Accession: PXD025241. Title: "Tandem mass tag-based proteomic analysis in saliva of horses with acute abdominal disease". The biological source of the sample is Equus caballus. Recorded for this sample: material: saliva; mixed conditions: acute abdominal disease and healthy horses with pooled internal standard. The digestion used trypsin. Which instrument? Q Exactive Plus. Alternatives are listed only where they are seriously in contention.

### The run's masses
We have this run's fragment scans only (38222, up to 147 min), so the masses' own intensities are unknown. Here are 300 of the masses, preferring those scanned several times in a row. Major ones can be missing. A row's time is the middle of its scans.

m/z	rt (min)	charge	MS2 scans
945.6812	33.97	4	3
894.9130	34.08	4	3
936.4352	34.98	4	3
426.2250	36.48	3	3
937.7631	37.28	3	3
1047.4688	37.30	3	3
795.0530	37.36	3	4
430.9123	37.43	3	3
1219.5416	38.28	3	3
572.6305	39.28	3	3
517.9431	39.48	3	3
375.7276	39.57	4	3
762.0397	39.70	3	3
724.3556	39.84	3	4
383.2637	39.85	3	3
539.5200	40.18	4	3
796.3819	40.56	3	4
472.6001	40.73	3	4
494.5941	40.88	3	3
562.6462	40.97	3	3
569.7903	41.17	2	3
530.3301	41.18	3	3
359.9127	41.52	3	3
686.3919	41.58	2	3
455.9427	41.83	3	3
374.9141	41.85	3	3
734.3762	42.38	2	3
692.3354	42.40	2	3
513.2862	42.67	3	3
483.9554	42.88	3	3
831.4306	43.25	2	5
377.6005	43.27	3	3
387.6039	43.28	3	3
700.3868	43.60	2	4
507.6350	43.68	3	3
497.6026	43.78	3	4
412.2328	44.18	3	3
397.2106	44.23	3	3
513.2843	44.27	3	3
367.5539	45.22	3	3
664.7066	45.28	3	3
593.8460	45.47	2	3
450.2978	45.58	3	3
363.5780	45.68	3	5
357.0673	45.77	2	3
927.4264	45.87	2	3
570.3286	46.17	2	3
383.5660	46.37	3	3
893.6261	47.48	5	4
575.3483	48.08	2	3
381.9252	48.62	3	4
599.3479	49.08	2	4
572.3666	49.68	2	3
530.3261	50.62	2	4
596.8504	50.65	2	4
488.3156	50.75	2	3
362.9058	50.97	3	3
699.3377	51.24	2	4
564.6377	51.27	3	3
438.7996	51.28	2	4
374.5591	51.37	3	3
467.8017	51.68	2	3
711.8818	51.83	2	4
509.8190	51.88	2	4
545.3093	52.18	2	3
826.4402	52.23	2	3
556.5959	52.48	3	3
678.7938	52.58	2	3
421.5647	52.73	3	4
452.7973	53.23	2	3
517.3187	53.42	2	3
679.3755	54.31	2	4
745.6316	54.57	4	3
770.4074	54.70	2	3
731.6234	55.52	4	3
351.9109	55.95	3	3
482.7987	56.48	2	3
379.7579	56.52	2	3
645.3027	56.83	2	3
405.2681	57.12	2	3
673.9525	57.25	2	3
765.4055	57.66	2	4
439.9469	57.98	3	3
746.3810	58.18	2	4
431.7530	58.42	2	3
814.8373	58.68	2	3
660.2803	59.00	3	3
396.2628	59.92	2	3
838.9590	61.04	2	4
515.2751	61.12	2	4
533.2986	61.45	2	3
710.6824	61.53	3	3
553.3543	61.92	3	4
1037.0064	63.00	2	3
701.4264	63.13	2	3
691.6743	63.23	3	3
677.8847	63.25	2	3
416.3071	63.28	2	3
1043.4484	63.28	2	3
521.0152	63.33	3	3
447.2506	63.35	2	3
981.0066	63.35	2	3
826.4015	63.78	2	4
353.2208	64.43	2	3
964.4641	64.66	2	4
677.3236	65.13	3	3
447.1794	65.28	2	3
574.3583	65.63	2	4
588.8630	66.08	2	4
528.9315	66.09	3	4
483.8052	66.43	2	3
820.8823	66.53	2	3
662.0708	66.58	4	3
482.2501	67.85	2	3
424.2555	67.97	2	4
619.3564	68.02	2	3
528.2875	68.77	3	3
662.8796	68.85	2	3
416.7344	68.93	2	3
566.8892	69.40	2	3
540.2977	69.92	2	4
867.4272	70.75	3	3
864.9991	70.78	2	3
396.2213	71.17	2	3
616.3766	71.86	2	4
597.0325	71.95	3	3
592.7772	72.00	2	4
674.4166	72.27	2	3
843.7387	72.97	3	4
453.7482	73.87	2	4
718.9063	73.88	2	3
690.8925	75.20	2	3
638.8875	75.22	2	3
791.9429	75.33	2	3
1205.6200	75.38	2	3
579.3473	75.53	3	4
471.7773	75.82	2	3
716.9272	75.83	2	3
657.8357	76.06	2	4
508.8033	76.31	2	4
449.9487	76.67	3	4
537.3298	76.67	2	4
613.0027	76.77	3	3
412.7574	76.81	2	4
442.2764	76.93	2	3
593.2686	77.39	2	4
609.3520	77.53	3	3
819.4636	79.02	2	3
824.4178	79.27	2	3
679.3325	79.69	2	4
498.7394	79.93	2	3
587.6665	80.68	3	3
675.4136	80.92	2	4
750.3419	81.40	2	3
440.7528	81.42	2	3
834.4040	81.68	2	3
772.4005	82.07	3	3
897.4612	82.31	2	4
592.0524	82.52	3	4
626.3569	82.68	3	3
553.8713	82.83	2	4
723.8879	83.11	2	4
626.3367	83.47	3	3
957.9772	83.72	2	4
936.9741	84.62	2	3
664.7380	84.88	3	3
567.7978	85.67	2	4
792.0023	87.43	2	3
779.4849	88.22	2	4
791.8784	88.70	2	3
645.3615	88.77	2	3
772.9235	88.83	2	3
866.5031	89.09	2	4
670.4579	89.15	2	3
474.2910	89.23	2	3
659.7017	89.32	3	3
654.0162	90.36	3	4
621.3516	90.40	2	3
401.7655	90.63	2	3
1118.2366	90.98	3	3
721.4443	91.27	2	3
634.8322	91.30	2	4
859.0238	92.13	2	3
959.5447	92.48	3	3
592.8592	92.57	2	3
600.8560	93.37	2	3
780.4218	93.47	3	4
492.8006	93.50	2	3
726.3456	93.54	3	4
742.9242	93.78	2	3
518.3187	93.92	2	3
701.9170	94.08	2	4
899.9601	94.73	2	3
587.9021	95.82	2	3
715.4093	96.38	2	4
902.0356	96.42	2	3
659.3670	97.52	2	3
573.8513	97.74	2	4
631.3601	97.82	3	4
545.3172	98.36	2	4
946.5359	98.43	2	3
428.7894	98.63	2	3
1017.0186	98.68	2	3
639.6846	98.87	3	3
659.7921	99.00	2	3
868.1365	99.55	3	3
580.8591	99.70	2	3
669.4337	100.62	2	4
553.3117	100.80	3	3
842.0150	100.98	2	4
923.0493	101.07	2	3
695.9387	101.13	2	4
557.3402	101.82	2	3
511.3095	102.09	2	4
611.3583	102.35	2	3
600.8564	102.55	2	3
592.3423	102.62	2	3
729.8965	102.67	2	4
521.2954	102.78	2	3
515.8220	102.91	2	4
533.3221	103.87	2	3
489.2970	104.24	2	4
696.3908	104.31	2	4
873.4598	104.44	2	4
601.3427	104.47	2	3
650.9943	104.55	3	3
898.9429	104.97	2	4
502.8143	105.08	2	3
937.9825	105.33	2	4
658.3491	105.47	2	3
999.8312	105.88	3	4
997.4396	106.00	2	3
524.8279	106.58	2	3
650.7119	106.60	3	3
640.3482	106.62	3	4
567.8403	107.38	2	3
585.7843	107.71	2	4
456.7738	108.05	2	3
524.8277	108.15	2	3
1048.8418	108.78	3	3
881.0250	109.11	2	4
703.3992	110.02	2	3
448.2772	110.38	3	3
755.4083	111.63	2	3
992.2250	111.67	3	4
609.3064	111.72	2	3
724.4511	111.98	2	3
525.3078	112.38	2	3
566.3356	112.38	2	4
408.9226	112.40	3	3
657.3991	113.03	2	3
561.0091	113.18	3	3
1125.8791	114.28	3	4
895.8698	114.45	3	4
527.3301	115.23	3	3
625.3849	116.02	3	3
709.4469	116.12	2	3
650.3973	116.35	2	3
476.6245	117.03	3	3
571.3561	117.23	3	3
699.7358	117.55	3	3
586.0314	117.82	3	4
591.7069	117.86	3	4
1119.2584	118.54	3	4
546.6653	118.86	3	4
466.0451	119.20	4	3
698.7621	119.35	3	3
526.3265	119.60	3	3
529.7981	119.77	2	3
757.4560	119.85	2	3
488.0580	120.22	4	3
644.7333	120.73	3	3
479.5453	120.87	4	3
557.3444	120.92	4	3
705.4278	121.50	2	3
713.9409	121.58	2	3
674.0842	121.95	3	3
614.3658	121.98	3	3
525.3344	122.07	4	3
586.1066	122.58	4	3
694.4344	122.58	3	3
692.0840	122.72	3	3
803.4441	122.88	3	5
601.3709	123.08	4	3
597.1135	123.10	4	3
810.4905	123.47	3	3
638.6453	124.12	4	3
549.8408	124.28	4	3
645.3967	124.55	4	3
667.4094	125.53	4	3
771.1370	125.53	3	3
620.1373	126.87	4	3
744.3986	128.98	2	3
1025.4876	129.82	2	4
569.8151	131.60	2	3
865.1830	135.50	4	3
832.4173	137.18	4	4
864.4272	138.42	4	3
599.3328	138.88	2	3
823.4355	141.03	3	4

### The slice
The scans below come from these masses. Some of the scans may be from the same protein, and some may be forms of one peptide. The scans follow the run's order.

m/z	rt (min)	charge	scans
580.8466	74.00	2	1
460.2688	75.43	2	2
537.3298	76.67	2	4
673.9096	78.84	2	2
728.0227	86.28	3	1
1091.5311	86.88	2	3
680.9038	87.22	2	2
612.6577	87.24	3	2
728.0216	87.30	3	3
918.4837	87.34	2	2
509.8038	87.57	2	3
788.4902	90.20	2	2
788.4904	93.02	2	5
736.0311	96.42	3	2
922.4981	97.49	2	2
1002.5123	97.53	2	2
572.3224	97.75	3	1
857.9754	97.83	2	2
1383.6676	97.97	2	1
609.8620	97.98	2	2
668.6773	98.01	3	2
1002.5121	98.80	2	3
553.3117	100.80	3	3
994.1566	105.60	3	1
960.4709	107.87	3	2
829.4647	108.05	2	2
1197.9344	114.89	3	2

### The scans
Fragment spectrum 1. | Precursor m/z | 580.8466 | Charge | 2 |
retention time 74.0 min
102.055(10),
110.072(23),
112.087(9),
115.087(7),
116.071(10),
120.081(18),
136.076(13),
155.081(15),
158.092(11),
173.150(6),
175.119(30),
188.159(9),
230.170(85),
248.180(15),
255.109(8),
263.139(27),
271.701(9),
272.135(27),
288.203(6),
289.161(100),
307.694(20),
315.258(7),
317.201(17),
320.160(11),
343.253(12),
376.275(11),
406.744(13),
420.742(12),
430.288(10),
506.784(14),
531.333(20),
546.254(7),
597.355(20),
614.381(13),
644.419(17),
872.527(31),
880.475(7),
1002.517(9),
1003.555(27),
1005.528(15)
Proposed peptides:
- [TMT6plex]-SLTLLDNR (prob. 0.99)
Source protein: Parotid secretory protein (Q0PMN3)
Assignments: 289.161 y(2) | 230.170 whole tag | 872.527 b(6) | 175.119 y(1) | 272.135 y(2)-17 | 531.333 b(3) | 317.201 b(1) | 644.419 b(4) | 158.092 y(1)-17 | 430.288 b(2) | 112.087 R-17 immonium

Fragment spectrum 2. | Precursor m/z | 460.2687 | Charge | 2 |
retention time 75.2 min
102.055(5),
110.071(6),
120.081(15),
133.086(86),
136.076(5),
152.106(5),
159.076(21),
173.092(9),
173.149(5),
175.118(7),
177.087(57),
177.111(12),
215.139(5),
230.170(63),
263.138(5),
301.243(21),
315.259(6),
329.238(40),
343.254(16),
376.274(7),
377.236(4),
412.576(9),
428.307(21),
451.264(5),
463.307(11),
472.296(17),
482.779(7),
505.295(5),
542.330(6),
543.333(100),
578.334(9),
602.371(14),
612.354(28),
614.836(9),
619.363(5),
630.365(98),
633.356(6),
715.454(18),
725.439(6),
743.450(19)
Proposed peptides:
- [TMT6plex]-VVDSLTG (prob. 0.95)
Source protein: Parotid secretory protein (Q0PMN3)
Assignments: 543.333 b(3) | 630.365 b(4) | 230.170 whole tag | 177.087 y(2) | 329.238 b(1) | 612.354 b(4)-18 | 159.076 y(2)-18 | 301.243 a(1) | 428.307 b(2) | 743.450 b(5) | 715.454 a(5) | 602.371 a(4) | 725.439 b(5)-18 | 451.264 parent-18(2+) | 215.139 LT internal

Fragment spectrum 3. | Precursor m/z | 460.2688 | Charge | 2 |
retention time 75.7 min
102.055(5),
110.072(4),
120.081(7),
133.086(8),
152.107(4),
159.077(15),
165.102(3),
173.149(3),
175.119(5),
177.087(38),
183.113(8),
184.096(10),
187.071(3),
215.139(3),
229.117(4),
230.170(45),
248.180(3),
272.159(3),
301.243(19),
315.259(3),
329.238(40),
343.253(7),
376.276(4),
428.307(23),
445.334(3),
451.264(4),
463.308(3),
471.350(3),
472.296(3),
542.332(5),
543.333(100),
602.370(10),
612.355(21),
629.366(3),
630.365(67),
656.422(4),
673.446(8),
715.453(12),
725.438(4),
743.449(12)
The same precursor as scan 2. The peaks in common include that scan's b(1), b(2), b(3), b(4), b(5) and y(2).
Proposed peptides:
- [TMT6plex]-VVDSLTG (prob. 0.95)
Source protein: Parotid secretory protein (Q0PMN3)
Assignments: 543.333 b(3) | 630.365 b(4) | 230.170 whole tag | 329.238 b(1) | 177.087 y(2) | 428.307 b(2) | 612.355 b(4)-18 | 301.243 a(1) | 159.077 y(2)-18 | 743.449 b(5) | 715.453 a(5) | 602.370 a(4) | 451.264 parent-18(2+) | 725.438 b(5)-18 | 272.159 y(3)-18 | 215.139 LT internal

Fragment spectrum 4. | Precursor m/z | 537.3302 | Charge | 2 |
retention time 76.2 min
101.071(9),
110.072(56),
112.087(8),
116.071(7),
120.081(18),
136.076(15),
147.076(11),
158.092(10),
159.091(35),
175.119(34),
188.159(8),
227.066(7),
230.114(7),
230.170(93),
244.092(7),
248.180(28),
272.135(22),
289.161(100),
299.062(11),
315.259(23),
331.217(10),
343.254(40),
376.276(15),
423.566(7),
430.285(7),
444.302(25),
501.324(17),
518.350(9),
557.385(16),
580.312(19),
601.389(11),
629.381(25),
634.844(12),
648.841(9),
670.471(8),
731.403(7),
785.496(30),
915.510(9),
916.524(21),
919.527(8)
Against scan 1, the neutral mass is about 87.03 Da lighter. Shared peaks include that scan's y(1) and y(2). Moved by the same mass: scan 1's b(2) to 343.254 (b(1) here), b(3) to 444.302 (b(2) here), b(4) to 557.385 (b(3) here), b(6) to 785.496 (b(5) here).
Proposed peptides:
- [TMT6plex]-LTLLDNR (prob. 0.99)
Source protein: Parotid secretory protein (Q0PMN3)
Assignments: 289.161 y(2) | 230.170 whole tag | 343.254 b(1) | 175.119 y(1) | 785.496 b(5) | 444.302 b(2) | 315.259 a(1) | 272.135 y(2)-17 | 557.385 b(3) | 158.092 y(1)-17 | 112.087 R-17 immonium | 670.471 b(4) | 731.403 y(6)

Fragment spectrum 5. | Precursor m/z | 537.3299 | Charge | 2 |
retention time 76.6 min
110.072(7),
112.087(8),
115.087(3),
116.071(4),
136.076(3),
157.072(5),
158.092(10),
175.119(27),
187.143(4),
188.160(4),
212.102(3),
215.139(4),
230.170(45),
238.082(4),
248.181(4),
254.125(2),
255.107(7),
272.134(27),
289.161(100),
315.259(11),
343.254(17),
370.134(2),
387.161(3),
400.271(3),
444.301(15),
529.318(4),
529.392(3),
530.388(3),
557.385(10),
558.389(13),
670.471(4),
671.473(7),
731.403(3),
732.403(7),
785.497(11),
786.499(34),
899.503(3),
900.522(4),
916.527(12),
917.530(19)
The same precursor as scan 4 and at about the same time. The peaks in common include that scan's b(1), b(2), b(3), b(4), b(5), y(1), y(2) and y(6).
Proposed peptides:
- [TMT6plex]-LTLLDNR (prob. 0.99)
Source protein: Parotid secretory protein (Q0PMN3)
Assignments: 289.161 y(2) | 230.170 whole tag | 272.134 y(2)-17 | 175.119 y(1) | 343.254 b(1) | 444.301 b(2) | 315.259 a(1) | 785.497 b(5) | 557.385 b(3) | 158.092 y(1)-17 | 112.087 R-17 immonium | 215.139 TL internal | 670.471 b(4) | 187.143 TL-28 internal | 387.161 y(3)-17 | 529.392 a(3) | 731.403 y(6)

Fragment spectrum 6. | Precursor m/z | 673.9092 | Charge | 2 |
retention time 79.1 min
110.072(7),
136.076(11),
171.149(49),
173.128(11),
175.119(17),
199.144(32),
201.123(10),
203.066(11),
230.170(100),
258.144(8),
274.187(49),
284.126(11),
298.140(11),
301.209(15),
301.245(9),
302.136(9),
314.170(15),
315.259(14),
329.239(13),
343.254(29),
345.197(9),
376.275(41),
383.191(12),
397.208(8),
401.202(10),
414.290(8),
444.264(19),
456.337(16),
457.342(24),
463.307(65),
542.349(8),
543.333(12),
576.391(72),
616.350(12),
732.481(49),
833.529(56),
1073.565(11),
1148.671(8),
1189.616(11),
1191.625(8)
Proposed peptides:
- VVDSLTGVLSK[TMT6plex] (prob. 0.99)
Source protein: Parotid secretory protein (Q0PMN3)
Assignments: 230.170 whole tag | 576.391 y(3) | 463.307 y(2) | 833.529 y(6) | 732.481 y(5) | 171.149 a(2) | 376.275 y(1) | 199.144 b(2) | 314.170 b(3) | 383.191 b(4)-18 | 284.126 VDS-18 internal | 173.128 SL-28 internal | 203.066 DS internal | 201.123 SL internal | 401.202 b(4) | 302.136 VDS internal | 258.144 TGV internal | 1148.671 y(9)

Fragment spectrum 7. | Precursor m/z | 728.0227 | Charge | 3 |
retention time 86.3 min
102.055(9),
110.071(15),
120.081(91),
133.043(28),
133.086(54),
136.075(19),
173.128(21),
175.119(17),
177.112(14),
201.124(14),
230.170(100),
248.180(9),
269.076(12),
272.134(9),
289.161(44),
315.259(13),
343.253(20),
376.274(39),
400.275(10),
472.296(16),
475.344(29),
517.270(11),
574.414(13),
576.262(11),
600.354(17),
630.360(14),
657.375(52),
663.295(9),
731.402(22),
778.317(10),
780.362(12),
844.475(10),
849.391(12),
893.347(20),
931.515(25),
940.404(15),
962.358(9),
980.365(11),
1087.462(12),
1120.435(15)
Against scan 4, this peptide measures about 1108.40 Da heavier. Recurring here: scan 4's y(1), y(2) and y(6).
Proposed peptides:
- [TMT6plex]-GEC[Carbamidomethyl]SDDSASISLTLLDNR (prob. 0.99)
Source protein: Parotid secretory protein (Q0PMN3)
Assignments: 230.170 whole tag | 289.161 y(2) | 133.043 C(cam) immonium | 931.515 y(8) | 731.402 y(6) | 893.347 b(6) | 175.119 y(1) | 1120.435 b(9)-18 | 630.360 y(5) | 517.270 y(4) | 576.262 b(3) | 980.365 b(7) | 778.317 b(5) | 844.475 y(7) | 102.055 E immonium | 272.134 y(2)-17 | 962.358 b(7)-18 | 663.295 b(4)

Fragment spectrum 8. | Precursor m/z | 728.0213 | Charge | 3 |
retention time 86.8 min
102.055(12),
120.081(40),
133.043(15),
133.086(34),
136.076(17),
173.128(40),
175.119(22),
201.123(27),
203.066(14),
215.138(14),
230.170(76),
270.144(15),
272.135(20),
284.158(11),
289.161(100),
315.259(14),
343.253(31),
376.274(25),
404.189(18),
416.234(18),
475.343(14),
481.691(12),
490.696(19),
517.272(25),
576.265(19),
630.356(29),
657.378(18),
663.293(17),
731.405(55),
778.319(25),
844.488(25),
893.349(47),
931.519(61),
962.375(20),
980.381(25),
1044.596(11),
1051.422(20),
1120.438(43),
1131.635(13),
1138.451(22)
The same precursor as scan 7. Shared peaks include that scan's b(7), y(1), y(2), y(4), y(5), y(6), y(7) and y(8).
Proposed peptides:
- [TMT6plex]-GEC[Carbamidomethyl]SDDSASISLTLLDNR (prob. 0.99)
Source protein: Parotid secretory protein (Q0PMN3)
Assignments: 289.161 y(2) | 230.170 whole tag | 931.519 y(8) | 731.405 y(6) | 893.349 b(6) | 1120.438 b(9)-18 | 173.128 SI-28 internal | 630.356 y(5) | 201.123 SI internal | 844.488 y(7) | 980.381 b(7) | 517.272 y(4) | 778.319 b(5) | 175.119 y(1) | 1138.451 b(9) | 962.375 b(7)-18 | 1051.422 b(8) | 272.135 y(2)-17 | 576.265 b(3) | 416.234 b(2) | 404.189 y(3) | 663.293 b(4) | 133.043 C(cam) immonium | 215.138 LT internal | 203.066 SD internal | 1131.635 y(10) | 102.055 E immonium | 1044.596 y(9)

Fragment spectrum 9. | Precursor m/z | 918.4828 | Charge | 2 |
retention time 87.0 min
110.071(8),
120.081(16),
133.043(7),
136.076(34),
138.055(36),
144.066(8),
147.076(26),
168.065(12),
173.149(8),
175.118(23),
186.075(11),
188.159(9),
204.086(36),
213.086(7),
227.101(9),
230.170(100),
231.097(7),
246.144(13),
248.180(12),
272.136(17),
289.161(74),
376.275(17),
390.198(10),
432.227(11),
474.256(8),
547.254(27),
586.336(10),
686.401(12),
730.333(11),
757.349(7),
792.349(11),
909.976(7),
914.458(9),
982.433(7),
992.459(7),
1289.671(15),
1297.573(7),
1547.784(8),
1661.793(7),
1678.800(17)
Compared with scan 8, the neutral mass is about 346.09 Da lighter. The peaks in common include that scan's y(1) and y(2). Shifted by that mass: scan 8's b(5) to 432.227 (b(2) here), b(6) to 547.254 (b(3) here), b(9) to 792.349 (b(6) here).
Proposed peptides:
- [TMT6plex]-SDDSASISLTLLDNR (prob. 0.85)
- other (prob. 0.15)
Source protein: Parotid secretory protein (Q0PMN3)
Assignments: 230.170 whole tag | 289.161 y(2) | 547.254 b(3) | 175.118 y(1) | 272.136 y(2)-17 | 792.349 b(6) | 432.227 b(2) | 1547.784 b(13) | 992.459 b(8) | 909.976 parent-17(2+)

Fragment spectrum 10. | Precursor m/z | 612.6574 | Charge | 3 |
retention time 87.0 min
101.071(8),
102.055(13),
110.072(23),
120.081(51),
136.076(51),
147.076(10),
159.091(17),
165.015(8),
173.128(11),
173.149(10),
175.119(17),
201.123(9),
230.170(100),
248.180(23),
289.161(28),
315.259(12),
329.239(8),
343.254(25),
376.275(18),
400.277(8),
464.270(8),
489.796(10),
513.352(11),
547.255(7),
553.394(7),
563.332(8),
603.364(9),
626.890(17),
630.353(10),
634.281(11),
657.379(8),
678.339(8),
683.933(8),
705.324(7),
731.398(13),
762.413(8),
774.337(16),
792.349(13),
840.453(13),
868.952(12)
The same neutral mass as scan 9, at another charge and at about the same time. Shared peaks include that scan's b(3), b(6), y(1) and y(2).
Proposed peptides:
- [TMT6plex]-SDDSASISLTLLDNR (prob. 0.99)
Source protein: Parotid secretory protein (Q0PMN3)
Assignments: 230.170 whole tag | 289.161 y(2) | 175.119 y(1) | 774.337 b(6)-18 | 731.398 y(6) | 792.349 b(6) | 634.281 b(4) | 630.353 y(5) | 547.255 b(3) | 705.324 b(5)

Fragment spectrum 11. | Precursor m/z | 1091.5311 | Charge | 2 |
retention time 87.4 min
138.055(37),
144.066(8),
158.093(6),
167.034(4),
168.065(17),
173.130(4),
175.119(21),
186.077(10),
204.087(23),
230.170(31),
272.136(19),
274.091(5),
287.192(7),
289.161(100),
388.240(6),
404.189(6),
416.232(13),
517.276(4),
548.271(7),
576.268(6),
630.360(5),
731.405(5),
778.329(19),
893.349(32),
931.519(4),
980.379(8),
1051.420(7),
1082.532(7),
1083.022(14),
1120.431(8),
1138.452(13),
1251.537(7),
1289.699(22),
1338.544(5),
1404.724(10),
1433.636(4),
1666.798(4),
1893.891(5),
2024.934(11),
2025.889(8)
The same neutral mass as scan 7, in a different charge state. Recurring here: scan 7's b(6), b(7), y(1), y(2), y(4), y(5), y(6) and y(8).
Proposed peptides:
- [TMT6plex]-GEC[Carbamidomethyl]SDDSASISLTLLDNR (prob. 0.99)
Source protein: Parotid secretory protein (Q0PMN3)
Assignments: 289.161 y(2) | 893.349 b(6) | 230.170 whole tag | 1289.699 y(12) | 175.119 y(1) | 272.136 y(2)-17 | 778.329 b(5) | 1083.022 parent-17(2+) | 416.232 b(2) | 1138.452 b(9) | 1404.724 y(13) | 1120.431 b(9)-18 | 980.379 b(7) | 548.271 a(3) | 1082.532 parent-18(2+) | 287.192 b(1) | 1051.420 b(8) | 1251.537 b(10) | 158.093 y(1)-17 | 576.268 b(3) | 404.189 y(3) | 388.240 a(2) | 1893.891 b(16) | 731.405 y(6) | 630.360 y(5) | 931.519 y(8) | 517.276 y(4) | 1433.636 b(12)-18

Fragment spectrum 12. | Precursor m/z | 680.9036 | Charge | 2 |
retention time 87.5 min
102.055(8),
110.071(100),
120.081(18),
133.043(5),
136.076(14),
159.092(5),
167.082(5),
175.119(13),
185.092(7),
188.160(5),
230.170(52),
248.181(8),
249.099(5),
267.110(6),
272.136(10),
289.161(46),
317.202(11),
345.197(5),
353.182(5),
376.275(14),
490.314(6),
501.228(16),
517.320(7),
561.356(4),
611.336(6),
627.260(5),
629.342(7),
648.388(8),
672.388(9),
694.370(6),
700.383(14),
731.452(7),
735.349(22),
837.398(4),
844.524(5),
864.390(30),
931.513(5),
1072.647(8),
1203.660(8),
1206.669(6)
Compared with scan 1, the neutral mass is about 200.11 Da heavier. Shared peaks include that scan's b(1), y(1) and y(2). Moved by the same mass: that scan's b(3) to 731.452 (b(5) here), b(4) to 844.524 (b(6) here), b(6) to 1072.647 (b(8) here).
Proposed peptides:
- [TMT6plex]-SISLTLLDNR (prob. 0.99)
Source protein: Parotid secretory protein (Q0PMN3)
Assignments: 230.170 whole tag | 289.161 y(2) | 175.119 y(1) | 317.202 b(1) | 272.136 y(2)-17 | 672.388 parent-17(2+) | 1072.647 b(8) | 731.452 b(5) | 517.320 b(3) | 844.524 b(6) | 931.513 y(8)

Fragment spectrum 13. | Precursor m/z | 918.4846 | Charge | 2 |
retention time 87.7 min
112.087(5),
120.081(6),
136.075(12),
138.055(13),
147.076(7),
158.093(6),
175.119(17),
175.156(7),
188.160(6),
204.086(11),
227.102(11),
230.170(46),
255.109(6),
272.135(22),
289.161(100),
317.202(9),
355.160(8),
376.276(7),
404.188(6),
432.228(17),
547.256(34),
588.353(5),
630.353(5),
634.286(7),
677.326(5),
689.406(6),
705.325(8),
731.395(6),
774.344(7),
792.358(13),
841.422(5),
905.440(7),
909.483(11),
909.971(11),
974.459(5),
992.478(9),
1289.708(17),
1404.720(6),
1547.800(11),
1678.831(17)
The same precursor as scan 9. Recurring here: scan 9's b(2), b(3), b(6), b(8), b(13), y(1) and y(2).
Proposed peptides:
- [TMT6plex]-SDDSASISLTLLDNR (prob. 0.99)
Source protein: Parotid secretory protein (Q0PMN3)
Assignments: 289.161 y(2) | 230.170 whole tag | 547.256 b(3) | 272.135 y(2)-17 | 432.228 b(2) | 1289.708 y(12) | 175.119 y(1) | 792.358 b(6) | 1547.800 b(13) | 909.483 parent-18(2+) | 909.971 parent-17(2+) | 317.202 b(1) | 992.478 b(8) | 705.325 b(5) | 634.286 b(4) | 774.344 b(6)-18 | 905.440 b(7) | 1404.720 y(13) | 731.395 y(6) | 158.093 y(1)-17 | 404.188 y(3) | 112.087 R-17 immonium | 630.353 y(5) | 677.326 a(5) | 974.459 b(8)-18

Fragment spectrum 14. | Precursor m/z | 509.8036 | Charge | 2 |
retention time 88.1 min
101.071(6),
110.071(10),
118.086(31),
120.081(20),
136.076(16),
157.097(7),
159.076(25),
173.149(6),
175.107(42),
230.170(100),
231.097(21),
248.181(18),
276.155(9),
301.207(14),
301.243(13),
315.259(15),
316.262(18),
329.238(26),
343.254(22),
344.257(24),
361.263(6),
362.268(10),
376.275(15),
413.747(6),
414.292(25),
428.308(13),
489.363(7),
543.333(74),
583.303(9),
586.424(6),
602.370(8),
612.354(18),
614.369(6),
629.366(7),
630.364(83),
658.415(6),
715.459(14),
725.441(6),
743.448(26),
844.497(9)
Relative to scan 3, this peptide measures about 99.07 Da heavier. Recurring here: scan 3's b(1), b(2), b(3), b(4) and b(5). Moved by the same mass: that scan's y(2) to 276.155 (y(3) here).
Proposed peptides:
- [TMT6plex]-VVDSLTGV (prob. 0.99)
Source protein: Parotid secretory protein (Q0PMN3)
Assignments: 230.170 whole tag | 630.364 b(4) | 543.333 b(3) | 175.107 y(2) | 118.086 y(1) | 743.448 b(5) | 329.238 b(1) | 159.076 TG internal | 612.354 b(4)-18 | 715.459 a(5) | 301.243 a(1) | 428.308 b(2) | 276.155 y(3) | 844.497 b(6) | 602.370 a(4) | 157.097 y(2)-18 | 725.441 b(5)-18

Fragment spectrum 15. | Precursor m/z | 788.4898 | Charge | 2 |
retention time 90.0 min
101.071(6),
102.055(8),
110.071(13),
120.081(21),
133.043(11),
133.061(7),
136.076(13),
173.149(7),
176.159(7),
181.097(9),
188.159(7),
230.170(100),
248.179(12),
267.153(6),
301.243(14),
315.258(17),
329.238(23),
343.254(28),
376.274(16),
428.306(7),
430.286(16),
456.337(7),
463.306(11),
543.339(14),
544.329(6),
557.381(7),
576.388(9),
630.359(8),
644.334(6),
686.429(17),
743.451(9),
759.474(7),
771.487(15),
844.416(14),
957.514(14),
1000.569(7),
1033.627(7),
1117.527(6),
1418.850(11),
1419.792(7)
Compared with scan 6, the neutral mass is about 229.16 Da heavier. Recurring here: that scan's y(1), y(2) and y(3). Shifted by that mass: that scan's b(2) to 428.306, b(3) to 543.339, b(4) to 630.359.
Proposed peptides:
- [TMT6plex]-VVDSLTGVLSK[TMT6plex] (prob. 0.99)
Source protein: Parotid secretory protein (Q0PMN3)
Assignments: 230.170 whole tag | 329.238 b(1) | 376.274 y(1) | 543.339 b(3) | 301.243 a(1) | 463.306 y(2) | 743.451 b(5) | 576.388 y(3) | 630.359 b(4) | 1033.627 y(8) | 428.306 b(2) | 1000.569 b(8)

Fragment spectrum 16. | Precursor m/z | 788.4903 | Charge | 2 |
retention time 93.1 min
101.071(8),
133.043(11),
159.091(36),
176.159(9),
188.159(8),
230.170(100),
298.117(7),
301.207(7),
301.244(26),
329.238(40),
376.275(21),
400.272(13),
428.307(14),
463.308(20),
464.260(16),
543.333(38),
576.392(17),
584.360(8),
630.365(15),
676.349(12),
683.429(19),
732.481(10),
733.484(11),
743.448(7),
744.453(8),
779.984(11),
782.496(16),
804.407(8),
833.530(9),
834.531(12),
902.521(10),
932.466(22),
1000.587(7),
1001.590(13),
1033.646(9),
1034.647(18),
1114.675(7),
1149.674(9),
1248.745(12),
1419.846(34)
The same precursor as scan 15, but 3 min later. The peaks in common include that scan's b(3), b(4), b(5), b(8), y(1), y(2), y(3) and y(8).
Proposed peptides:
- [TMT6plex]-VVDSLTGVLSK[TMT6plex] (prob. 0.99)
Source protein: Parotid secretory protein (Q0PMN3)
Assignments: 230.170 whole tag | 329.238 b(1) | 543.333 b(3) | 301.244 a(1) | 376.275 y(1) | 463.308 y(2) | 576.392 y(3) | 630.365 b(4) | 428.307 b(2) | 732.481 y(5) | 833.530 y(6) | 1033.646 y(8) | 1000.587 b(8) | 743.448 b(5)

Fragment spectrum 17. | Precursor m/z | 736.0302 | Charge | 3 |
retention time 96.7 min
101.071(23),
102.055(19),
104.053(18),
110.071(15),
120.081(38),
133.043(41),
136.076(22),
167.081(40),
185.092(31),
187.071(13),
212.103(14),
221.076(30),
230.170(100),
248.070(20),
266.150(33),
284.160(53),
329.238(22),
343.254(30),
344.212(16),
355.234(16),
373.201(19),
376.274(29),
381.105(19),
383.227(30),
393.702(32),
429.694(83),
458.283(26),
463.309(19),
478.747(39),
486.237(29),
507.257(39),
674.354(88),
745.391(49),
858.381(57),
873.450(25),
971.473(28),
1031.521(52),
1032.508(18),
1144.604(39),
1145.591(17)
Proposed peptides:
- [TMT6plex]-VETDAQTGLPSVVLGEC[Carbamidomethyl]SD (prob. 0.99)
Source protein: Parotid secretory protein (Q0PMN3)
Assignments: 230.170 whole tag | 674.354 b(4) | 284.160 PSV internal | 1031.521 b(8) | 745.391 b(5) | 133.043 C(cam) immonium | 1144.604 b(9) | 266.150 PSV-18 internal | 383.227 PSVV internal | 221.076 y(2) | 458.283 b(2) | 873.450 b(6) | 101.071 Q immonium | 329.238 b(1) | 102.055 E immonium | 381.105 y(3)

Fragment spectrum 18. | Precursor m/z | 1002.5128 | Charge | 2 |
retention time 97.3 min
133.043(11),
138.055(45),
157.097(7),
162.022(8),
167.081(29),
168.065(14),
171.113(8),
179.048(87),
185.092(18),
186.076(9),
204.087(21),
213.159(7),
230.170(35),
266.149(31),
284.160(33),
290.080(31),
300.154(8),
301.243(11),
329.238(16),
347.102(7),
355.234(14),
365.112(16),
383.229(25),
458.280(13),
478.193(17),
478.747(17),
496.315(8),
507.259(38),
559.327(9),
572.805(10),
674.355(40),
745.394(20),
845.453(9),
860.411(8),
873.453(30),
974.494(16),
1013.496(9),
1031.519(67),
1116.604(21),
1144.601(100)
Relative to scan 17, this peptide measures about 202.06 Da lighter. Recurring here: scan 17's b(1), b(2), b(4), b(5), b(6), b(8) and b(9). Moved by the same mass: that scan's y(3) to 179.048 (y(1) here).
Proposed peptides:
- [TMT6plex]-VETDAQTGLPSVVLGEC[Carbamidomethyl] (prob. 0.99)
Source protein: Parotid secretory protein (Q0PMN3)
Assignments: 1144.601 b(9) | 179.048 y(1) | 1031.519 b(8) | 674.355 b(4) | 230.170 whole tag | 284.160 PSV internal | 266.149 PSV-18 internal | 290.080 y(2)-18 | 873.453 b(6) | 167.081 PS-18 internal | 383.229 PSVV internal | 1116.604 a(9) | 745.394 b(5) | 185.092 PS internal | 478.193 y(4) | 365.112 y(3) | 974.494 b(7) | 329.238 b(1) | 458.280 b(2) | 133.043 C(cam) immonium | 301.243 a(1) | 845.453 a(6) | 559.327 b(3) | 300.154 LGE internal | 860.411 y(8) | 171.113 GL internal | 496.315 PSVVL internal | 213.159 VL internal | 157.097 PS-28 internal | 347.102 y(3)-18

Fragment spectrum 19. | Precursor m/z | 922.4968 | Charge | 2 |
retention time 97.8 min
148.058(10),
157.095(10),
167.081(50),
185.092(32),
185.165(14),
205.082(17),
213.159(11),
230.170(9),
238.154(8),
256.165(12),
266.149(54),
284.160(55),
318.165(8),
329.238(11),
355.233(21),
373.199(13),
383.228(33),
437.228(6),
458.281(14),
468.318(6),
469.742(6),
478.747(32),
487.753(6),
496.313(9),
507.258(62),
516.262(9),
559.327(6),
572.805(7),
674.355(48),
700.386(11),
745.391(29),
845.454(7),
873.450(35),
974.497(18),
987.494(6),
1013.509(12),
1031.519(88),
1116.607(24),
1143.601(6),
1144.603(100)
Against scan 18, this peptide measures about 160.03 Da lighter. The peaks in common include that scan's b(2), b(3), b(4), b(5), b(6), b(7), b(8) and b(9). Shifted by that mass: that scan's y(3) to 205.082 (y(2) here), y(4) to 318.165 (y(3) here), y(8) to 700.386 (y(7) here).
Proposed peptides:
- [TMT6plex]-VETDAQTGLPSVVLGE (prob. 0.99)
Source protein: Parotid secretory protein (Q0PMN3)
Assignments: 1144.603 b(9) | 1031.519 b(8) | 284.160 PSV internal | 266.149 PSV-18 internal | 167.081 PS-18 internal | 674.355 b(4) | 873.450 b(6) | 383.228 PSVV internal | 185.092 PS internal | 745.391 b(5) | 1116.607 a(9) | 974.497 b(7) | 205.082 y(2) | 458.281 b(2) | 185.165 VL-28 internal | 1013.509 b(8)-18 | 329.238 b(1) | 213.159 VL internal | 700.386 y(7) | 148.058 y(1) | 496.313 PSVVL internal | 230.170 whole tag | 318.165 y(3) | 845.454 a(6) | 559.327 b(3)

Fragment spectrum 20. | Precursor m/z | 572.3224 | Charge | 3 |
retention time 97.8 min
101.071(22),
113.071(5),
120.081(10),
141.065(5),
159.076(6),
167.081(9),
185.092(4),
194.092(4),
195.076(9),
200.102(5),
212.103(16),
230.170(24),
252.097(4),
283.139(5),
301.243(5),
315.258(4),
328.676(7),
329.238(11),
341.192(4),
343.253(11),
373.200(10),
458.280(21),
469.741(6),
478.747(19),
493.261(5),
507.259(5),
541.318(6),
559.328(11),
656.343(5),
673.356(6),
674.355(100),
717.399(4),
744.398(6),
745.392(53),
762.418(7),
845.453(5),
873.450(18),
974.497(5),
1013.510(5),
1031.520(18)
Relative to scan 19, this peptide measures about 129.03 Da lighter. Shared peaks include that scan's b(1), b(2), b(3), b(4), b(5), b(6), b(7) and b(8).
Proposed peptides:
- [TMT6plex]-VETDAQTGLPSVVLG (prob. 0.90)
Source protein: Parotid secretory protein (Q0PMN3)
Assignments: 674.355 b(4) | 745.392 b(5) | 230.170 whole tag | 101.071 Q immonium | 458.280 b(2) | 1031.520 b(8) | 873.450 b(6) | 329.238 b(1) | 559.328 b(3) | 167.081 PS-18 internal | 541.318 b(3)-18 | 159.076 TG internal | 974.497 b(7) | 656.343 b(4)-18 | 845.453 a(6) | 141.065 TG-18 internal | 301.243 a(1) | 200.102 AQ internal | 1013.510 b(8)-18 | 717.399 a(5) | 185.092 PS internal

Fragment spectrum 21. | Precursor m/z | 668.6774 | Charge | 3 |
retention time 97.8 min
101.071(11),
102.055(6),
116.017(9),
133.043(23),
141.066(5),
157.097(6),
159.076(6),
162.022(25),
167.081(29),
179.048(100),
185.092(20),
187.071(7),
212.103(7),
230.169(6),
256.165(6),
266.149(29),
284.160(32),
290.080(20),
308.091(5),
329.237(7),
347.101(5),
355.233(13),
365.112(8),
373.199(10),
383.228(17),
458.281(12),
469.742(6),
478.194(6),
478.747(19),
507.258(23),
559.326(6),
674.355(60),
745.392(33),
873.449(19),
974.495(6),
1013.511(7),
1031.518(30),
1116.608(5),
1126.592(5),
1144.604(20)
The same neutral mass as scan 18, at another charge. Shared peaks include scan 18's b(5), b(6), b(7), b(8), b(9), y(1), y(3) and y(4).
Proposed peptides:
- [TMT6plex]-VETDAQTGLPSVVLGEC[Carbamidomethyl] (prob. 0.99)
Source protein: Parotid secretory protein (Q0PMN3)
Assignments: 179.048 y(1) | 674.355 b(4) | 745.392 b(5) | 284.160 PSV internal | 1031.518 b(8) | 167.081 PS-18 internal | 266.149 PSV-18 internal | 133.043 C(cam) immonium | 1144.604 b(9) | 290.080 y(2)-18 | 185.092 PS internal | 873.449 b(6) | 383.228 PSVV internal | 458.281 b(2) | 101.071 Q immonium | 365.112 y(3) | 329.237 b(1) | 1013.511 b(8)-18 | 187.071 DA internal | 478.194 y(4) | 102.055 E immonium | 157.097 PS-28 internal | 159.076 TG internal | 974.495 b(7) | 559.326 b(3) | 230.169 whole tag | 1126.592 b(9)-18 | 347.101 y(3)-18 | 1116.608 a(9) | 308.091 y(2) | 141.066 TG-18 internal

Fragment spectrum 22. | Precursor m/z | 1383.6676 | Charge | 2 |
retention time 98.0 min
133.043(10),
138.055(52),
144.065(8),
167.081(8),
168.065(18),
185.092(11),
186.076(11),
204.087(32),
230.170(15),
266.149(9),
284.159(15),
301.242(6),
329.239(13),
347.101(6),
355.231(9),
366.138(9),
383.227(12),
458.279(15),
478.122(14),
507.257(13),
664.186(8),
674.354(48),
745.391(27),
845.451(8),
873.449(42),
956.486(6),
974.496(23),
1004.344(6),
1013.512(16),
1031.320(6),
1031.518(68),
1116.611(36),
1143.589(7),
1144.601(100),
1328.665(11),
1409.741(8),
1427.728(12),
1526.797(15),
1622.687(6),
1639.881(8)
Compared with scan 17, the neutral mass is about 560.25 Da heavier. Recurring here: that scan's b(1), b(2), b(4), b(5), b(6), b(8) and b(9).
Proposed peptides:
- [TMT6plex]-VETDAQTGLPSVVLGEC[Carbamidomethyl]SDDSASIS (prob. 0.90)
Source protein: Parotid secretory protein (Q0PMN3)
Assignments: 1144.601 b(9) | 1031.518 b(8) | 674.354 b(4) | 873.449 b(6) | 1116.611 a(9) | 745.391 b(5) | 974.496 b(7) | 1013.512 b(8)-18 | 230.170 whole tag | 284.159 PSV internal | 458.279 b(2) | 478.122 C[Carbamidomethyl]SDD internal | 329.239 b(1) | 383.227 PSVV internal | 185.092 PS internal | 133.043 C(cam) immonium | 266.149 PSV-18 internal | 167.081 PS-18 internal | 1409.741 b(12)-18 | 845.451 a(6) | 301.242 a(1) | 347.101 GEC[Carbamidomethyl] internal | 956.486 b(7)-18

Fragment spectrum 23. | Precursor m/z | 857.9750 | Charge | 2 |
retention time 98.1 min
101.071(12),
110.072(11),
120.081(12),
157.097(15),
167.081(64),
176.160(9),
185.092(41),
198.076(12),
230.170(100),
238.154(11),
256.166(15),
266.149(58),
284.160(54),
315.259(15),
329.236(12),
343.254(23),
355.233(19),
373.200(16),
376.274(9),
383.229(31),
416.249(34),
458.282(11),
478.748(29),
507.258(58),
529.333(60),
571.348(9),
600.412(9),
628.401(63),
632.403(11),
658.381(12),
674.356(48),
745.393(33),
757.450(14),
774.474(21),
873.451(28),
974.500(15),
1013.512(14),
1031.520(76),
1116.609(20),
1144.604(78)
Same neutral mass as scan 20, at another charge and at about the same time. Shared peaks include scan 20's b(1), b(2), b(4), b(5), b(6), b(7) and b(8).
Proposed peptides:
- [TMT6plex]-VETDAQTGLPSVVLG (prob. 0.99)
Source protein: Parotid secretory protein (Q0PMN3)
Assignments: 230.170 whole tag | 1144.604 b(9) | 1031.520 b(8) | 266.149 PSV-18 internal | 284.160 PSV internal | 674.356 b(4) | 745.393 b(5) | 383.229 PSVV internal | 873.451 b(6) | 1116.609 a(9) | 974.500 b(7) | 1013.512 b(8)-18 | 101.071 Q immonium | 329.236 b(1) | 458.282 b(2) | 571.348 y(6)

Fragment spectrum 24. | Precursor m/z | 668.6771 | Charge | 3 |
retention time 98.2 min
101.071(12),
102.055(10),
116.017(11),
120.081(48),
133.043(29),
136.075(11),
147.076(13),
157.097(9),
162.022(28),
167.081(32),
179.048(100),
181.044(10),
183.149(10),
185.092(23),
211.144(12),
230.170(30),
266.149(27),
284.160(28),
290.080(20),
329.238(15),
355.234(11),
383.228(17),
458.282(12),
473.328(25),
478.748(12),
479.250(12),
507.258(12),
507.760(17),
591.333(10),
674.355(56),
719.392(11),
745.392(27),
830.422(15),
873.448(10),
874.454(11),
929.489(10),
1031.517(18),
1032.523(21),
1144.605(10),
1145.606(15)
The same precursor as scan 21 and at about the same time. Recurring here: that scan's b(1), b(2), b(4), b(5), b(6), b(8), b(9) and y(1).
Proposed peptides:
- [TMT6plex]-VETDAQTGLPSVVLGEC[Carbamidomethyl] (prob. 0.99)
Source protein: Parotid secretory protein (Q0PMN3)
Assignments: 179.048 y(1) | 674.355 b(4) | 230.170 whole tag | 133.043 C(cam) immonium | 284.160 PSV internal | 266.149 PSV-18 internal | 745.392 b(5) | 1032.523 b(8) isotope | 290.080 y(2)-18 | 1031.517 b(8) | 383.228 PSVV internal | 329.238 b(1) | 1145.606 b(9) isotope | 101.071 Q immonium | 458.282 b(2) | 874.454 b(6) isotope | 102.055 E immonium | 873.448 b(6) | 1144.605 b(9)

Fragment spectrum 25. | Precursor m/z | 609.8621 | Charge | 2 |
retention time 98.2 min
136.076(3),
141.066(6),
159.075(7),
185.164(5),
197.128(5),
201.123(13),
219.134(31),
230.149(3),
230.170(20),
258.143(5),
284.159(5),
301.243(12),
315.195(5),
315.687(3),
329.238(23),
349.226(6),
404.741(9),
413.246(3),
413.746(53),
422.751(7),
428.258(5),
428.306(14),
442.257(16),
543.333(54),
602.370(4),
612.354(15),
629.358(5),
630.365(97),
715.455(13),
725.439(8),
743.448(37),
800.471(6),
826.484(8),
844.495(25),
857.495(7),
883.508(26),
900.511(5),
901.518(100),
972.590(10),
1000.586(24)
Relative to scan 14, the neutral mass is about 200.12 Da heavier. Shared peaks include scan 14's b(1), b(2), b(3), b(4), b(5) and b(6).
Proposed peptides:
- [TMT6plex]-VVDSLTGVLS (prob. 0.99)
Source protein: Parotid secretory protein (Q0PMN3)
Assignments: 901.518 b(7) | 630.365 b(4) | 543.333 b(3) | 743.448 b(5) | 219.134 y(2) | 883.508 b(7)-18 | 844.495 b(6) | 1000.586 b(8) | 329.238 b(1) | 230.170 whole tag | 612.354 b(4)-18 | 428.306 b(2) | 715.455 a(5) | 201.123 y(2)-18 | 301.243 a(1) | 972.590 a(8) | 725.439 b(5)-18 | 826.484 b(6)-18 | 159.075 TG internal | 141.066 TG-18 internal | 258.143 TGV internal | 602.370 a(4)

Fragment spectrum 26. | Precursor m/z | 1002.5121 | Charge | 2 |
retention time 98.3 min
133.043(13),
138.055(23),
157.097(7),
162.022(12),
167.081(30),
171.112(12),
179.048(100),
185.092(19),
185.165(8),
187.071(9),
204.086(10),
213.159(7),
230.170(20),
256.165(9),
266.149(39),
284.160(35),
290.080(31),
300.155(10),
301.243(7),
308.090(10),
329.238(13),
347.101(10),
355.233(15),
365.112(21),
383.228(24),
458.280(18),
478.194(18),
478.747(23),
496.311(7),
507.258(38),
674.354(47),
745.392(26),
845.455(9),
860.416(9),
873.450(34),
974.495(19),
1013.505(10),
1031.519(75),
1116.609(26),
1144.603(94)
Same neutral mass as scan 24, at another charge and at about the same time. Recurring here: scan 24's b(1), b(2), b(4), b(5), b(6), b(8), b(9) and y(1).
Proposed peptides:
- [TMT6plex]-VETDAQTGLPSVVLGEC[Carbamidomethyl] (prob. 0.99)
Source protein: Parotid secretory protein (Q0PMN3)
Assignments: 179.048 y(1) | 1144.603 b(9) | 1031.519 b(8) | 674.354 b(4) | 266.149 PSV-18 internal | 284.160 PSV internal | 873.450 b(6) | 290.080 y(2)-18 | 167.081 PS-18 internal | 1116.609 a(9) | 745.392 b(5) | 383.228 PSVV internal | 365.112 y(3) | 230.170 whole tag | 974.495 b(7) | 185.092 PS internal | 458.280 b(2) | 478.194 y(4) | 133.043 C(cam) immonium | 329.238 b(1) | 171.112 GL internal | 308.090 y(2) | 347.101 y(3)-18 | 300.155 LGE internal | 1013.505 b(8)-18 | 860.416 y(8) | 845.455 a(6) | 187.071 DA internal | 185.165 VL-28 internal | 496.311 PSVVL internal | 157.097 PS-28 internal | 213.159 VL internal | 301.243 a(1)

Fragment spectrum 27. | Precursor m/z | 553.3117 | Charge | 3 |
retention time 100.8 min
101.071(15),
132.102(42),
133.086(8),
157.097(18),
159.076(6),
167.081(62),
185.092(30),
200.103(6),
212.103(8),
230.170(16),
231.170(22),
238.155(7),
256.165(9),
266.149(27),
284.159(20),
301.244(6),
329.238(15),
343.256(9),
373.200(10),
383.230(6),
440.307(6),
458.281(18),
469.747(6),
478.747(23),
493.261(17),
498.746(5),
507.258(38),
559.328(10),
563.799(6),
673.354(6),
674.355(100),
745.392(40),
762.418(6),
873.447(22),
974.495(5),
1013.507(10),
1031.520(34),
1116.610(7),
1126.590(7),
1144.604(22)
Compared with scan 23, the neutral mass is about 57.02 Da lighter. The peaks in common include that scan's b(1), b(2), b(4), b(5), b(6), b(7), b(8) and b(9).
Proposed peptides:
- [TMT6plex]-VETDAQTGLPSVVL (prob. 0.99)
Source protein: Parotid secretory protein (Q0PMN3)
Assignments: 674.355 b(4) | 167.081 PS-18 internal | 132.102 y(1) | 745.392 b(5) | 1031.520 b(8) | 185.092 PS internal | 266.149 PSV-18 internal | 231.170 y(2) | 873.447 b(6) | 1144.604 b(9) | 284.159 PSV internal | 157.097 PS-28 internal | 458.281 b(2) | 230.170 whole tag | 329.238 b(1) | 101.071 Q immonium | 559.328 b(3) | 1013.507 b(8)-18 | 1126.590 b(9)-18 | 1116.610 a(9) | 200.103 AQ internal | 301.244 a(1) | 383.230 PSVV internal | 159.076 TG internal | 974.495 b(7)

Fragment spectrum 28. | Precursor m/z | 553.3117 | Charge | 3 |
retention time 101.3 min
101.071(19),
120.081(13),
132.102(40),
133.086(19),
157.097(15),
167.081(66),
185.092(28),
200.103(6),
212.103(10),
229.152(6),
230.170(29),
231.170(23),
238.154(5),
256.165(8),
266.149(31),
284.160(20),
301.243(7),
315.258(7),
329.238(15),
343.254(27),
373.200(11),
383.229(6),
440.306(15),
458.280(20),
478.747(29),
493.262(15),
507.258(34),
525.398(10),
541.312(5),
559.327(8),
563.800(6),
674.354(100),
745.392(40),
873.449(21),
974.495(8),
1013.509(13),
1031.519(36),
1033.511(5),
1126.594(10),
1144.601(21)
Same precursor as scan 27. Recurring here: scan 27's b(4), b(5), b(6), b(7), b(8), b(9), y(1) and y(2).
Proposed peptides:
- [TMT6plex]-VETDAQTGLPSVVL (prob. 0.99)
Source protein: Parotid secretory protein (Q0PMN3)
Assignments: 674.354 b(4) | 167.081 PS-18 internal | 745.392 b(5) | 132.102 y(1) | 1031.519 b(8) | 266.149 PSV-18 internal | 230.170 whole tag | 185.092 PS internal | 231.170 y(2) | 1144.601 b(9) | 873.449 b(6) | 284.160 PSV internal | 458.280 b(2) | 101.071 Q immonium | 157.097 PS-28 internal | 329.238 b(1) | 1013.509 b(8)-18 | 1126.594 b(9)-18 | 559.327 b(3) | 974.495 b(7) | 301.243 a(1) | 200.103 AQ internal | 383.229 PSVV internal | 541.312 b(3)-18

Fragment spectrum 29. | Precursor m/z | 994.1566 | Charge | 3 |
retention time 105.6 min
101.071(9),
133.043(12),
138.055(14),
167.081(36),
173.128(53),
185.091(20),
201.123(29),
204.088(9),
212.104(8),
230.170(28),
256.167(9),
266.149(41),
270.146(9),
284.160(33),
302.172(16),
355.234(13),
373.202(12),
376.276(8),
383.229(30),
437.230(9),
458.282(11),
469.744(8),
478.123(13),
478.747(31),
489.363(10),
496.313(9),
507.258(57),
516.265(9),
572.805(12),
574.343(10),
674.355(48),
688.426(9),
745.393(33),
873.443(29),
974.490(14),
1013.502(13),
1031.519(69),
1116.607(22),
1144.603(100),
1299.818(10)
Against scan 22, the neutral mass is about 214.13 Da heavier. Recurring here: scan 22's b(2), b(4), b(5), b(6), b(7), b(8) and b(9).
Proposed peptides:
- [TMT6plex]-VETDAQTGLPSVVLGEC[Carbamidomethyl]SDDSASISLT (prob. 0.90)
Source protein: Parotid secretory protein (Q0PMN3)
Assignments: 1144.603 b(9) | 1031.519 b(8) | 674.355 b(4) | 266.149 PSV-18 internal | 284.160 PSV internal | 745.393 b(5) | 383.229 PSVV internal | 873.443 b(6) | 230.170 whole tag | 1116.607 a(9) | 302.172 y(3)-18 | 974.490 b(7) | 478.123 C[Carbamidomethyl]SDD internal | 1013.502 b(8)-18 | 133.043 C(cam) immonium | 458.282 b(2) | 496.313 PSVVL internal | 101.071 Q immonium

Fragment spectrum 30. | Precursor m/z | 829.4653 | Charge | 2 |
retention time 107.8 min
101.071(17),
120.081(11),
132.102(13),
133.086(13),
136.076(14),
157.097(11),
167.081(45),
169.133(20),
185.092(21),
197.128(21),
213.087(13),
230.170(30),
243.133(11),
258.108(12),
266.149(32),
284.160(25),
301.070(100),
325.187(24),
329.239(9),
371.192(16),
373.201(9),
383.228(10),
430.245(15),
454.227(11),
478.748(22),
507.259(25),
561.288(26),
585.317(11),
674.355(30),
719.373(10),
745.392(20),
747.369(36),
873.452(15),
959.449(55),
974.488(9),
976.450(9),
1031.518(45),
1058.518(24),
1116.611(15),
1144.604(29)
The same neutral mass as scan 27, at another charge, but 7 min later. Recurring here: scan 27's b(1), b(4), b(5), b(6), b(8), b(9) and y(1).
Proposed peptides:
- [TMT6plex]-VETDAQTGLPSVVL (prob. 0.99)
Source protein: Parotid secretory protein (Q0PMN3)
Assignments: 1031.518 b(8) | 230.170 whole tag | 674.355 b(4) | 1144.604 b(9) | 745.392 b(5) | 101.071 Q immonium | 1116.611 a(9) | 873.452 b(6) | 132.102 y(1) | 329.239 b(1)

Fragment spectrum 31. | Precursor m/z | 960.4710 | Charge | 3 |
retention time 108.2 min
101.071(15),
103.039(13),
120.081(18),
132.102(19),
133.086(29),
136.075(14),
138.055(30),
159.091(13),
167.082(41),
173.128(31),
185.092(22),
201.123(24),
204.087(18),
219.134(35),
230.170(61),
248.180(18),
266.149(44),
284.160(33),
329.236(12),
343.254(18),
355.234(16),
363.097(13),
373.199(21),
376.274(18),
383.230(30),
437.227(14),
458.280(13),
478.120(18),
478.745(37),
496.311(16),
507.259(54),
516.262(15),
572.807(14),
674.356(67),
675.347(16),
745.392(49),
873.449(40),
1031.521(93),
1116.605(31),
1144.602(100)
Relative to scan 29, this peptide measures about 101.06 Da lighter. The peaks in common include that scan's b(2), b(4), b(5), b(6), b(8) and b(9).
Proposed peptides:
- [TMT6plex]-VETDAQTGLPSVVLGEC[Carbamidomethyl]SDDSASISL (prob. 0.90)
Source protein: Parotid secretory protein (Q0PMN3)
Assignments: 1144.602 b(9) | 1031.521 b(8) | 674.356 b(4) | 230.170 whole tag | 745.392 b(5) | 266.149 PSV-18 internal | 873.449 b(6) | 219.134 y(2) | 284.160 PSV internal | 1116.605 a(9) | 383.230 PSVV internal | 201.123 y(2)-18 | 132.102 y(1) | 478.120 C[Carbamidomethyl]SDD internal | 496.311 PSVVL internal | 101.071 Q immonium | 363.097 C[Carbamidomethyl]SD internal | 458.280 b(2) | 329.236 b(1)

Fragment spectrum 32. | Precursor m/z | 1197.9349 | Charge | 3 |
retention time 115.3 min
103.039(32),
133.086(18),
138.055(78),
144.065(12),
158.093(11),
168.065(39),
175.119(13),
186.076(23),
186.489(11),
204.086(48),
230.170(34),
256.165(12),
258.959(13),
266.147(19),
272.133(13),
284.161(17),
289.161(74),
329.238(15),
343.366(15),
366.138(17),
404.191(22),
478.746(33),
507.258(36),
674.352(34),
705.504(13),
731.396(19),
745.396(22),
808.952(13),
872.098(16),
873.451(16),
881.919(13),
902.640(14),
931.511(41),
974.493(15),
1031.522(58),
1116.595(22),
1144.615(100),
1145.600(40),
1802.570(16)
Relative to scan 29, the neutral mass is about 611.33 Da heavier. Shared peaks include that scan's b(4), b(5), b(6), b(7), b(8) and b(9).
Proposed peptides:
- [TMT6plex]-VETDAQTGLPSVVLGEC[Carbamidomethyl]SDDSASISLTLLDNR (prob. 0.90)
Source protein: Parotid secretory protein (Q0PMN3)
Assignments: 1144.615 b(9) | 289.161 y(2) | 1031.522 b(8) | 931.511 y(8) | 674.352 b(4) | 230.170 whole tag | 404.191 y(3) | 745.396 b(5) | 266.147 PSV-18 internal | 731.396 y(6) | 284.161 PSV internal | 873.451 b(6) | 329.238 b(1) | 974.493 b(7) | 272.133 y(2)-17 | 175.119 y(1) | 158.093 y(1)-17

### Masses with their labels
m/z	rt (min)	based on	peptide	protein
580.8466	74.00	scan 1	[TMT6plex]-SLTLLDNR	Parotid secretory protein (Q0PMN3)
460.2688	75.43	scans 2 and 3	[TMT6plex]-VVDSLTG	Parotid secretory protein (Q0PMN3)
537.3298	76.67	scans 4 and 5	[TMT6plex]-LTLLDNR	Parotid secretory protein (Q0PMN3)
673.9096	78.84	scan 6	VVDSLTGVLSK[TMT6plex]	Parotid secretory protein (Q0PMN3)
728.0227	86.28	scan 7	[TMT6plex]-GEC[Carbamidomethyl]SDDSASISLTLLDNR	Parotid secretory protein (Q0PMN3)
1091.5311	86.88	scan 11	[TMT6plex]-GEC[Carbamidomethyl]SDDSASISLTLLDNR	Parotid secretory protein (Q0PMN3)
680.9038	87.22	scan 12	[TMT6plex]-SISLTLLDNR	Parotid secretory protein (Q0PMN3)
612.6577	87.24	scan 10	[TMT6plex]-SDDSASISLTLLDNR	Parotid secretory protein (Q0PMN3)
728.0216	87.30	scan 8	[TMT6plex]-GEC[Carbamidomethyl]SDDSASISLTLLDNR	Parotid secretory protein (Q0PMN3)
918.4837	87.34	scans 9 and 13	[TMT6plex]-SDDSASISLTLLDNR	Parotid secretory protein (Q0PMN3)
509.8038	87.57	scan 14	[TMT6plex]-VVDSLTGV	Parotid secretory protein (Q0PMN3)
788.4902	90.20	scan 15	[TMT6plex]-VVDSLTGVLSK[TMT6plex]	Parotid secretory protein (Q0PMN3)
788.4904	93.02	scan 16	[TMT6plex]-VVDSLTGVLSK[TMT6plex]	Parotid secretory protein (Q0PMN3)
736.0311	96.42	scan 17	[TMT6plex]-VETDAQTGLPSVVLGEC[Carbamidomethyl]SD	Parotid secretory protein (Q0PMN3)
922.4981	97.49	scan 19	[TMT6plex]-VETDAQTGLPSVVLGE	Parotid secretory protein (Q0PMN3)
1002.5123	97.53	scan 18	[TMT6plex]-VETDAQTGLPSVVLGEC[Carbamidomethyl]	Parotid secretory protein (Q0PMN3)
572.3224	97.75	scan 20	[TMT6plex]-VETDAQTGLPSVVLG	Parotid secretory protein (Q0PMN3)
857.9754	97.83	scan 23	[TMT6plex]-VETDAQTGLPSVVLG	Parotid secretory protein (Q0PMN3)
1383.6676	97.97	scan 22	[TMT6plex]-VETDAQTGLPSVVLGEC[Carbamidomethyl]SDDSASIS	Parotid secretory protein (Q0PMN3)
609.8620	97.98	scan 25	[TMT6plex]-VVDSLTGVLS	Parotid secretory protein (Q0PMN3)
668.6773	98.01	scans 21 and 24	[TMT6plex]-VETDAQTGLPSVVLGEC[Carbamidomethyl]	Parotid secretory protein (Q0PMN3)
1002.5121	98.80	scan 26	[TMT6plex]-VETDAQTGLPSVVLGEC[Carbamidomethyl]	Parotid secretory protein (Q0PMN3)
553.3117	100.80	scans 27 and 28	[TMT6plex]-VETDAQTGLPSVVL	Parotid secretory protein (Q0PMN3)
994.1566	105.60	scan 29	[TMT6plex]-VETDAQTGLPSVVLGEC[Carbamidomethyl]SDDSASISLT	Parotid secretory protein (Q0PMN3)
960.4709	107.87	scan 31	[TMT6plex]-VETDAQTGLPSVVLGEC[Carbamidomethyl]SDDSASISL	Parotid secretory protein (Q0PMN3)
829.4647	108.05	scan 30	[TMT6plex]-VETDAQTGLPSVVL	Parotid secretory protein (Q0PMN3)
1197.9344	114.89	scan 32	[TMT6plex]-VETDAQTGLPSVVLGEC[Carbamidomethyl]SDDSASISLTLLDNR	Parotid secretory protein (Q0PMN3)

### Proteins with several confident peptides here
- Scans 1, 2, 3, 4, 5, 6, 7, 8, 9, 10, 11, 12, 13, 14, 15, 16, 17, 18, 19, 20, 21, 22, 23, 24, 25, 26, 27, 28, 29, 30, 31 and 32: 18 peptides of Parotid secretory protein (Q0PMN3). These scans cover residues 158-189 and 196-206 of its 249 residues.